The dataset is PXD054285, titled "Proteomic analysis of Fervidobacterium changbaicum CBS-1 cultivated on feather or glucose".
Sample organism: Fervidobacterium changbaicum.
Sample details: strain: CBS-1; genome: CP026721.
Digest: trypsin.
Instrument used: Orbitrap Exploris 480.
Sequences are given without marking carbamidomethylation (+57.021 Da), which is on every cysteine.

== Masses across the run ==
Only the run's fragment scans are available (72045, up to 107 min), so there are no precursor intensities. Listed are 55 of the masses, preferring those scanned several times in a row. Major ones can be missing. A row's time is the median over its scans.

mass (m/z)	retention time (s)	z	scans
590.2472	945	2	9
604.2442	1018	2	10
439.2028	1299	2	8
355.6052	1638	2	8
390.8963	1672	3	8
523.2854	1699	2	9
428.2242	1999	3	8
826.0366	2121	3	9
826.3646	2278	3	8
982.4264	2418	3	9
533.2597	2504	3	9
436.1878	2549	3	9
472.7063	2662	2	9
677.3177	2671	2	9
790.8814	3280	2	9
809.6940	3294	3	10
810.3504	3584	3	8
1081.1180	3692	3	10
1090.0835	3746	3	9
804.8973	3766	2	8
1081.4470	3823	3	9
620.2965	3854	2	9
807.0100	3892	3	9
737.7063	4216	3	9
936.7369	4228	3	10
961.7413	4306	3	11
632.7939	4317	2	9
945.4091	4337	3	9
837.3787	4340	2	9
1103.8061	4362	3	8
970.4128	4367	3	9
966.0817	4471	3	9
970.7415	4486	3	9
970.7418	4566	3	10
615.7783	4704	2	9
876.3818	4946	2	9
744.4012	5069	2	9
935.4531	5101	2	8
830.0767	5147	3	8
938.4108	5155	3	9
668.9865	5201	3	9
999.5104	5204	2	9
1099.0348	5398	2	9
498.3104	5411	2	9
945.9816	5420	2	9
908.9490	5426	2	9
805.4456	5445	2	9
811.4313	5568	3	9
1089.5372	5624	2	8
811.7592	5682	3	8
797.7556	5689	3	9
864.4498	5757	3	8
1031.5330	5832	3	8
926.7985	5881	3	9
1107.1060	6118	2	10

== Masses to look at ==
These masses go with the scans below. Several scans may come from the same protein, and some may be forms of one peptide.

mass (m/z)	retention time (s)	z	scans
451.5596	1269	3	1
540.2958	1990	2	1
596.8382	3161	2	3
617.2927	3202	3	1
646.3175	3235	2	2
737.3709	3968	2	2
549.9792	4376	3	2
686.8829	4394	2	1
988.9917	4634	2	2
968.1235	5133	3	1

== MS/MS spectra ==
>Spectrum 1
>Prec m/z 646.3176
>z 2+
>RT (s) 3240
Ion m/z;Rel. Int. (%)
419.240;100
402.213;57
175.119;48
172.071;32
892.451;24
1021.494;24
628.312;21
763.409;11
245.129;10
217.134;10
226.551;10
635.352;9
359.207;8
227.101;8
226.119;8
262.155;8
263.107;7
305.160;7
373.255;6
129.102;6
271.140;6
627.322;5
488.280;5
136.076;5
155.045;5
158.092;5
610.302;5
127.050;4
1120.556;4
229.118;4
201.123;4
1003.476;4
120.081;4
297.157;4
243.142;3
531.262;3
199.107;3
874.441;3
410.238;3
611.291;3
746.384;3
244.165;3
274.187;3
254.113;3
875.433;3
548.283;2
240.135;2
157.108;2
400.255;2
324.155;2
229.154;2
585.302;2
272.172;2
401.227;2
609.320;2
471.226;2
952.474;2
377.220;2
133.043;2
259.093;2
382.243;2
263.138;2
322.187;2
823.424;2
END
Plausible peptides:
1. GNVEEQFDVVR (99%)
Protein: 2-oxoacid:ferredoxin oxidoreductase subunit beta (CBS1_03135, A0ABX5QQT6)
Fragment assignments: 120.081 = imm F | 155.045 = b2-NH3 | 157.108 = y1-H2O | 158.092 = y1-NH3 | 172.071 = b2 | 175.119 = y1 | 243.142 = a3 | 254.113 = b3-NH3 | 271.140 = b3 | 274.187 = y2 | 373.255 = y3 | 488.280 = y4 | 635.352 = y5 | 746.384 = y6-NH3 | 763.409 = y6 | 874.441 = y7-H2O | 892.451 = y7 | 1003.476 = y8-H2O | 1021.494 = y8 | 1120.556 = y9

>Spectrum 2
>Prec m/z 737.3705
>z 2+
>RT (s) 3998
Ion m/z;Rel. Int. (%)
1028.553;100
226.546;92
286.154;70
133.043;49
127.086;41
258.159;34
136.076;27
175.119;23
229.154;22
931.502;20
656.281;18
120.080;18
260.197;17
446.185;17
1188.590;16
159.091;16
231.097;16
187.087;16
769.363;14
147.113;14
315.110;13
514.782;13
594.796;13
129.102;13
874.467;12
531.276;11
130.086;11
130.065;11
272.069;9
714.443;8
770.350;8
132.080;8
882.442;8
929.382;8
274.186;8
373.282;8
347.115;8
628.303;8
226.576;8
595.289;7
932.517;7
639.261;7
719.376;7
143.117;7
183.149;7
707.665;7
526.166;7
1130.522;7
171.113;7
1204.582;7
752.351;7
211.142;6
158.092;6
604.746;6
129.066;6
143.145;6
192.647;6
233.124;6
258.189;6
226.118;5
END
Plausible peptides:
1. VWCPGCGNGIILK (99%)
Protein: 2-oxoacid:ferredoxin oxidoreductase subunit beta (CBS1_03135, A0ABX5QQT6)
Fragment assignments: 129.102 = y1-H2O | 130.086 = y1-NH3 | 133.043 = imm C(cam) | 147.113 = y1 | 159.091 = imm W | 258.159 = a2 | 260.197 = y2 | 286.154 = b2 | 315.110 = CPG internal | 373.282 = y3 | 446.185 = b3 | 514.782 = y10^2 | 594.796 = y11^2 | 714.443 = y7 | 931.502 = y9 | 1028.553 = y10 | 1188.590 = y11

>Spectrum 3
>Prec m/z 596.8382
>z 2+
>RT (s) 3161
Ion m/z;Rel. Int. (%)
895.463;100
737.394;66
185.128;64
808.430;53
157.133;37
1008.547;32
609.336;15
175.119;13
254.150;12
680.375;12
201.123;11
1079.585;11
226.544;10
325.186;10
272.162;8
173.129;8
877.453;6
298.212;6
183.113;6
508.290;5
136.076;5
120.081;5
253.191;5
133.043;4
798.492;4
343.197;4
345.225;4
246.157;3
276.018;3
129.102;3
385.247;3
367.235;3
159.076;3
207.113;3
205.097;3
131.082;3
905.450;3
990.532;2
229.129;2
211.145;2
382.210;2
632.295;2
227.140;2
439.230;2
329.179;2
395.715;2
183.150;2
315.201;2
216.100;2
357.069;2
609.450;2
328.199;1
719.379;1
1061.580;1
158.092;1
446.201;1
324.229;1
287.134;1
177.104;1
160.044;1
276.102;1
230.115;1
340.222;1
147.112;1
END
Plausible peptides:
1. LALSAGATYVAR (99%)
Protein: 2-oxoacid:ferredoxin oxidoreductase subunit beta (CBS1_03135, A0ABX5QQT6)
Fragment assignments: 131.082 = SA-CO internal | 136.076 = imm Y | 157.133 = a2 | 158.092 = y1-NH3 | 159.076 = SA internal | 173.129 = LS-CO internal | 175.119 = y1 | 183.113 = LS-H2O internal | 185.128 = b2 | 201.123 = LS internal | 216.100 = SAG internal | 229.129 = y2-NH3 | 230.115 = GAT internal | 246.157 = y2 | 254.150 = ALS-H2O internal | 272.162 = ALS internal | 287.134 = SAGA internal | 298.212 = b3 | 328.199 = y3-NH3 | 329.179 = LSAG internal | 343.197 = ALSA internal | 345.225 = y3 | 367.235 = b4-H2O | 385.247 = b4 | 395.715 = y8-H2O^2 | 439.230 = y9-H2O^2 | 508.290 = y4 | 609.336 = y5 | 680.375 = y6 | 719.379 = y7-H2O | 737.394 = y7 | 808.430 = y8 | 877.453 = y9-H2O | 895.463 = y9 | 990.532 = y10-H2O | 1008.547 = y10 | 1061.580 = y11-H2O | 1079.585 = y11

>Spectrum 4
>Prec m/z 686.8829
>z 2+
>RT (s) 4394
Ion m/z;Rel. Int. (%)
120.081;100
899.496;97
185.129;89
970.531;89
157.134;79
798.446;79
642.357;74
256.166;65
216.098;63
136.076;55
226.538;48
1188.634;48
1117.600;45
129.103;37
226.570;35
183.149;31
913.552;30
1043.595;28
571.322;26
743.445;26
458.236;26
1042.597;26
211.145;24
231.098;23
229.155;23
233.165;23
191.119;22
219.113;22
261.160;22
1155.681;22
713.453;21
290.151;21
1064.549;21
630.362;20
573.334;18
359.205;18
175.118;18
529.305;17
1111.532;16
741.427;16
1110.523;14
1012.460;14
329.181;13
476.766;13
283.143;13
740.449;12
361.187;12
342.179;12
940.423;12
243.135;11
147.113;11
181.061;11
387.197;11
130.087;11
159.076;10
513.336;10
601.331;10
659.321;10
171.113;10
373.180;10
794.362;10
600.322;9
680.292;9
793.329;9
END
Plausible peptides:
1. AIAFATGVALARPD (99%)
Protein: 2-oxoacid:ferredoxin oxidoreductase subunit beta (CBS1_03135, A0ABX5QQT6)
Fragment assignments: 120.081 = imm F | 157.134 = a2 | 159.076 = TG internal | 171.113 = VA internal | 185.129 = b2 | 191.119 = AF-CO internal | 219.113 = AF internal | 231.098 = y2 | 256.166 = b3 | 290.151 = AFA internal | 329.181 = ATGV internal | 387.197 = y3 | 458.236 = y4 | 476.766 = y10-H2O^2 | 571.322 = y5 | 642.357 = y6 | 741.427 = y7 | 798.446 = y8 | 899.496 = y9 | 970.531 = y10 | 1117.600 = y11 | 1188.634 = y12

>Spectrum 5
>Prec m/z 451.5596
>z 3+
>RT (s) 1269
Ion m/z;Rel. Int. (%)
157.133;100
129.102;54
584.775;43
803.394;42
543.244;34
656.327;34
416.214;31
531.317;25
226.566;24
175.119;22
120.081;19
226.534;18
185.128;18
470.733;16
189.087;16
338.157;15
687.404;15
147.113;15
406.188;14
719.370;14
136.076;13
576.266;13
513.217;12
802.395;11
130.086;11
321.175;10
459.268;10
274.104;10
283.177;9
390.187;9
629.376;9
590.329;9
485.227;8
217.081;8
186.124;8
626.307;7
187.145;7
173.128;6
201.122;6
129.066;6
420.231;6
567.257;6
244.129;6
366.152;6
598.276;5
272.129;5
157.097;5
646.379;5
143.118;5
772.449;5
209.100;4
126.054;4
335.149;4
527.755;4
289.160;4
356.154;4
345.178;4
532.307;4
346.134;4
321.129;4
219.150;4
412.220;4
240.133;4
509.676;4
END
Plausible peptides:
1. AIGGNHFIHACR (99%)
Protein: 2-oxoacid:ferredoxin oxidoreductase subunit beta (CBS1_03135, A0ABX5QQT6)
Fragment assignments: 120.081 = imm F | 157.133 = a2 | 175.119 = y1 | 185.128 = b2 | 272.129 = y4^2 | 335.149 = y2 | 366.152 = GGNH internal | 390.187 = y10^3 | 406.188 = y3 | 470.733 = y7^2 | 527.755 = y8^2 | 543.244 = y4 | 576.266 = y10-NH3^2 | 584.775 = y10^2 | 656.327 = y5 | 803.394 = y6

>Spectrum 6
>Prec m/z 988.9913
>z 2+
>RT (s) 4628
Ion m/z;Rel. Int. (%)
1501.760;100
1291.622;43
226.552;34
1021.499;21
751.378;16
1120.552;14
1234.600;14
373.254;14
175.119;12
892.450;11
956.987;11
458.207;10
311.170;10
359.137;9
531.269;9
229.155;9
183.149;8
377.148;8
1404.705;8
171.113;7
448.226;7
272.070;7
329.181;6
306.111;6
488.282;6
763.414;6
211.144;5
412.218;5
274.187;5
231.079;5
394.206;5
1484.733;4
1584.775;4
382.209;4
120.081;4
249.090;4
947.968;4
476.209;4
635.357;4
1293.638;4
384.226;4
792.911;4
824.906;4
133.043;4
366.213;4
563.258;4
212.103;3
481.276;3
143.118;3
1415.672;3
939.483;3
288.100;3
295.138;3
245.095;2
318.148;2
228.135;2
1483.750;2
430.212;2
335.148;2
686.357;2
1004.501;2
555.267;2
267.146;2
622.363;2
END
Against scan 1, this peptide measures about 685.35 Da heavier. Recurring here: scan 1's y2, y3, y4, y5, y6, y7, y8 and y9.
Plausible peptides:
1. VAGTM[+15.9949]PLGNVEEQFDVVR (99%)
Protein: 2-oxoacid:ferredoxin oxidoreductase subunit beta (CBS1_03135, A0ABX5QQT6)
Fragment assignments: 120.081 = imm F | 143.118 = a2 | 171.113 = b2 | 175.119 = y1 | 183.149 = PL-CO internal | 211.144 = PL internal | 228.135 = b3 | 231.079 = TM[+15.9949]-H2O internal | 245.095 = M[+15.9949]P internal | 249.090 = TM[+15.9949] internal | 274.187 = y2 | 288.100 = GTM[+15.9949]-H2O internal | 306.111 = GTM[+15.9949] internal | 311.170 = b4-H2O | 329.181 = b4 | 373.254 = y3 | 377.148 = AGTM[+15.9949] internal | 382.209 = PLGN internal | 384.226 = LGNV internal | 412.218 = b5-CH4SO | 458.207 = b5-H2O | 476.209 = b5 | 481.276 = PLGNV internal | 488.282 = y4 | 555.267 = b6-H2O | 635.357 = y5 | 686.357 = b7 | 751.378 = y13^2 | 763.414 = y6 | 824.906 = y14^2 | 892.450 = y7 | 956.987 = parent-CH4SO^2 | 1021.499 = y8 | 1120.552 = y9 | 1234.600 = y10 | 1291.622 = y11 | 1404.705 = y12 | 1483.750 = y13-H2O | 1484.733 = y13-NH3 | 1501.760 = y13

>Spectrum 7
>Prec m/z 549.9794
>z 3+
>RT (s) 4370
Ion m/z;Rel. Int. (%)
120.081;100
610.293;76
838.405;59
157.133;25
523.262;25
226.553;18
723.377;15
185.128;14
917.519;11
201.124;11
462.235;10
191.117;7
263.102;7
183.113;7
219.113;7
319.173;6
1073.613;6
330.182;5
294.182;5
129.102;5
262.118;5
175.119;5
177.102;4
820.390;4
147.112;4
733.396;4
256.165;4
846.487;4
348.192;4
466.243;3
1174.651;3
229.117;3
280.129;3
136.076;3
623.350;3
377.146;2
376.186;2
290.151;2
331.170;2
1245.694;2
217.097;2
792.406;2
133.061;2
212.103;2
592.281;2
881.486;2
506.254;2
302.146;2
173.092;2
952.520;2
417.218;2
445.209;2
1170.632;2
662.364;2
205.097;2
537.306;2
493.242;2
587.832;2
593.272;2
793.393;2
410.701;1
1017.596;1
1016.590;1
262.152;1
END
Against scan 4, this peptide measures about 275.17 Da heavier. Recurring here: that scan's b2 and b3. Moved by the same mass: that scan's y2 to 506.254 (y4 here), y3 to 662.364 (y5 here), y4 to 733.396 (y6 here), y5 to 846.487 (y7 here), y6 to 917.519 (y8 here).
Plausible peptides:
1. AIAFATGVALARPDFK (99%)
Protein: 2-oxoacid:ferredoxin oxidoreductase subunit beta (CBS1_03135, A0ABX5QQT6)
Fragment assignments: 120.081 = imm F | 129.102 = y1-H2O | 147.112 = y1 | 157.133 = a2 | 185.128 = b2 | 256.165 = b3 | 290.151 = AFA internal | 294.182 = y2 | 506.254 = y4 | 537.306 = y10^2 | 587.832 = y11^2 | 623.350 = y12^2 | 662.364 = y5 | 733.396 = y6 | 846.487 = y7 | 917.519 = y8 | 1016.590 = y9 | 1017.596 = y9 iso1 | 1073.613 = y10 | 1174.651 = y11 | 1245.694 = y12

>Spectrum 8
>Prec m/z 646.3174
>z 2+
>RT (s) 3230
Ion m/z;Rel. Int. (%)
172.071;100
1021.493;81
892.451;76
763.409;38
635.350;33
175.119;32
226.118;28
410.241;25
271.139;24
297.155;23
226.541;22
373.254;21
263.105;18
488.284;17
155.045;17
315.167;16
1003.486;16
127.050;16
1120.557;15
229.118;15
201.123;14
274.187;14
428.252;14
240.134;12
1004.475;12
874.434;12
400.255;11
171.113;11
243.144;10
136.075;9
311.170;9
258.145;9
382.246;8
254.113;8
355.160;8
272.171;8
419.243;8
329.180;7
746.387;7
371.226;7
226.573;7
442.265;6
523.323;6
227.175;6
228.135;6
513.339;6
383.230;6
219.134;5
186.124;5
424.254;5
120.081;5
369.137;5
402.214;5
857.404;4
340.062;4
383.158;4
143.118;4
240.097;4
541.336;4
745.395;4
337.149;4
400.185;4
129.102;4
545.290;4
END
The same precursor as scan 1 and at about the same time. Shared peaks include that scan's y2, y3, y4, y5, y6, y7, y8 and y9.
Plausible peptides:
1. GNVEEQFDVVR (99%)
Protein: 2-oxoacid:ferredoxin oxidoreductase subunit beta (CBS1_03135, A0ABX5QQT6)
Fragment assignments: 120.081 = imm F | 155.045 = b2-NH3 | 172.071 = b2 | 175.119 = y1 | 201.123 = VE-CO internal | 229.118 = VE internal | 243.144 = a3 | 254.113 = b3-NH3 | 271.139 = b3 | 274.187 = y2 | 373.254 = y3 | 383.158 = b4-NH3 | 400.185 = b4 | 488.284 = y4 | 635.350 = y5 | 745.395 = y6-H2O | 746.387 = y6-NH3 | 763.409 = y6 | 874.434 = y7-H2O | 892.451 = y7 | 1003.486 = y8-H2O | 1004.475 = y8-NH3 | 1021.493 = y8 | 1120.557 = y9

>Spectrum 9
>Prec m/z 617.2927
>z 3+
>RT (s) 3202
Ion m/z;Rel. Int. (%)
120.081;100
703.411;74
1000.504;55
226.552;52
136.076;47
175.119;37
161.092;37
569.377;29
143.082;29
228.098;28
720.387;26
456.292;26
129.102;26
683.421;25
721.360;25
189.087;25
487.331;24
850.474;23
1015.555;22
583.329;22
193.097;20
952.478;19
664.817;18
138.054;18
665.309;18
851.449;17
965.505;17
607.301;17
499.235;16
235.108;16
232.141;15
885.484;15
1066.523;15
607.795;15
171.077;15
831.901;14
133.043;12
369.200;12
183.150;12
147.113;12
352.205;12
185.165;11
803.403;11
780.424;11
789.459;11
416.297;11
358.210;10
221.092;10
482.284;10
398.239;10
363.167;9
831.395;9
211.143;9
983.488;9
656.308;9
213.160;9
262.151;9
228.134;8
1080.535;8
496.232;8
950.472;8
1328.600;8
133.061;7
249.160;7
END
Plausible peptides:
1. STGYLDFNTMHTLHGR (99%)
Protein: 2-oxoacid:ferredoxin oxidoreductase subunit beta (CBS1_03135, A0ABX5QQT6)
Fragment assignments: 120.081 = imm F | 136.076 = imm Y | 161.092 = a2 | 171.077 = b2-H2O | 175.119 = y1 | 189.087 = b2 | 228.098 = b3-H2O | 232.141 = y2 | 363.167 = FNT internal | 369.200 = y3 | 482.284 = y4 | 583.329 = y5 | 607.301 = y10^2 | 656.308 = y11-NH3^2 | 664.817 = y11^2 | 720.387 = y6 | 721.360 = y12^2 | 831.395 = y14^2 | 831.901 = y14^2 iso1 | 952.478 = y8 | 1066.523 = y9 | 1328.600 = y11
Probably mixed in: TRVVLNSDDFSEALKR, charge 3, m/z 617.33; its peaks: 416.297 = y3 | 456.292 = b4 | 569.377 = b5 | 683.421 = b6 | 703.411 = y6 | 850.474 = y7 | 885.484 = b8 | 965.505 = y8 | 1000.504 = b9 | 1080.535 = y9

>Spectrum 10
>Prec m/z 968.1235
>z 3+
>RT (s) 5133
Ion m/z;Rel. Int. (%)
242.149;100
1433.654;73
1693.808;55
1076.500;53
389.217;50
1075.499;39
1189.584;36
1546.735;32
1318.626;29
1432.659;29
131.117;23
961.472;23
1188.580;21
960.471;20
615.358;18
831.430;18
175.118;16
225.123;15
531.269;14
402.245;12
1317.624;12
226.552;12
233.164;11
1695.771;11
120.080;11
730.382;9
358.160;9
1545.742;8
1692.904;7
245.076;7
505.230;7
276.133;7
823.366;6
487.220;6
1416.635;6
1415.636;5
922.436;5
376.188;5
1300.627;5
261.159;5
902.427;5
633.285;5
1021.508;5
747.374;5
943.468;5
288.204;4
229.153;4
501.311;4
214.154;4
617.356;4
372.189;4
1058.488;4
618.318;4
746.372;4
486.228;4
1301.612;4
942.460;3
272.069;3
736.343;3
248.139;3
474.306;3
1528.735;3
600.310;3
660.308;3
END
Plausible peptides:
1. SFLEAYDQTSLNPDQTAVVSGIGCSSR (60%)
Protein: 2-oxoacid:ferredoxin oxidoreductase subunit beta (CBS1_03135, A0ABX5QQT6), if the peptide is right
Fragment assignments: 120.080 = imm F | 175.118 = y1 | 736.343 = y7 | 823.366 = y8 | 922.436 = y9 | 1021.508 = y10 | 1075.499 = y11-NH3
Probably mixed in: IQFIDELDETDNVNLR, charge 2, m/z 967.48; its peaks: 242.149 = b2 | 288.204 = y2 | 389.217 = b3 | 402.245 = y3 | 501.311 = y4 | 615.358 = y5 | 730.382 = y6 | 746.372 = b6 | 831.430 = y7 | 960.471 = y8 | 1188.580 = y10 | 1317.624 = y11 | 1432.659 = y12 | 1545.742 = y13

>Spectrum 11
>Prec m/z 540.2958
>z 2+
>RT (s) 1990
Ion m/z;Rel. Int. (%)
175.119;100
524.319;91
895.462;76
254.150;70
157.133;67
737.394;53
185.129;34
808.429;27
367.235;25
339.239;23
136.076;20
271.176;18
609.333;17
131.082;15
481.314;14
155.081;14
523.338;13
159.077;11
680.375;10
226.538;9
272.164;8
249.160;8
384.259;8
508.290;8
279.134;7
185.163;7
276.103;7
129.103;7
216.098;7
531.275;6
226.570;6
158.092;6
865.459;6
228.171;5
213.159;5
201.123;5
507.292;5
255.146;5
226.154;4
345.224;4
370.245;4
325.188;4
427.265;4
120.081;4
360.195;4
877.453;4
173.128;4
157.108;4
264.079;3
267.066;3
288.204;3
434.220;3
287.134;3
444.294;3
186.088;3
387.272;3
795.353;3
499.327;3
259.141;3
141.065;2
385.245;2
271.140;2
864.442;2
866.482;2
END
Relative to scan 3, the neutral mass is about 113.08 Da lighter. Shared peaks include that scan's y1, y3, y4, y5, y6, y7, y8 and y9. Shifted by that mass: scan 3's b3 to 185.129 (b2 here), b4 to 272.164 (b3 here).
Plausible peptides:
1. ALSAGATYVAR (99%)
Protein: 2-oxoacid:ferredoxin oxidoreductase subunit beta (CBS1_03135, A0ABX5QQT6)
Fragment assignments: 131.082 = SA-CO internal | 136.076 = imm Y | 141.065 = SA-H2O internal | 157.108 = y1-H2O | 157.133 = a2 | 158.092 = y1-NH3 | 159.077 = SA internal | 173.128 = LS-CO internal | 175.119 = y1 | 185.129 = b2 | 201.123 = LS internal | 216.098 = SAG internal | 254.150 = b3-H2O | 272.164 = b3 | 287.134 = SAGA internal | 325.188 = b4-H2O | 345.224 = y3 | 360.195 = y7-H2O^2 | 508.290 = y4 | 609.333 = y5 | 680.375 = y6 | 737.394 = y7 | 808.429 = y8 | 877.453 = y9-H2O | 895.462 = y9

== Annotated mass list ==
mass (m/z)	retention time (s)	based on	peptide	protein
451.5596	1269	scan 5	AIGGNHFIHACR	2-oxoacid:ferredoxin oxidoreductase subunit beta (A0ABX5QQT6)
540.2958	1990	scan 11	ALSAGATYVAR	2-oxoacid:ferredoxin oxidoreductase subunit beta (A0ABX5QQT6)
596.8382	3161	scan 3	LALSAGATYVAR	2-oxoacid:ferredoxin oxidoreductase subunit beta (A0ABX5QQT6)
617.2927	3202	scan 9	STGYLDFNTMHTLHGR	2-oxoacid:ferredoxin oxidoreductase subunit beta (A0ABX5QQT6)
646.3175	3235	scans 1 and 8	GNVEEQFDVVR	2-oxoacid:ferredoxin oxidoreductase subunit beta (A0ABX5QQT6)
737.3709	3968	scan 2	VWCPGCGNGIILK	2-oxoacid:ferredoxin oxidoreductase subunit beta (A0ABX5QQT6)
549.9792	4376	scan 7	AIAFATGVALARPDFK	2-oxoacid:ferredoxin oxidoreductase subunit beta (A0ABX5QQT6)
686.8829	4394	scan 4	AIAFATGVALARPD	2-oxoacid:ferredoxin oxidoreductase subunit beta (A0ABX5QQT6)
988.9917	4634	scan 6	VAGTM[+15.9949]PLGNVEEQFDVVR	2-oxoacid:ferredoxin oxidoreductase subunit beta (A0ABX5QQT6)
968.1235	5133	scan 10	SFLEAYDQTSLNPDQTAVVSGIGCSSR (uncertain)	2-oxoacid:ferredoxin oxidoreductase subunit beta (A0ABX5QQT6), if the peptide is right

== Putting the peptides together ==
- Scans 1, 2, 3, 4, 5, 6, 7, 8, 9 and 11: 9 peptides of 2-oxoacid:ferredoxin oxidoreductase subunit beta (CBS1_03135, A0ABX5QQT6). These scans cover residues 18-30, 58-89, 101-112 and 143-172 of its 274 residues. Scan 10 may belong here too.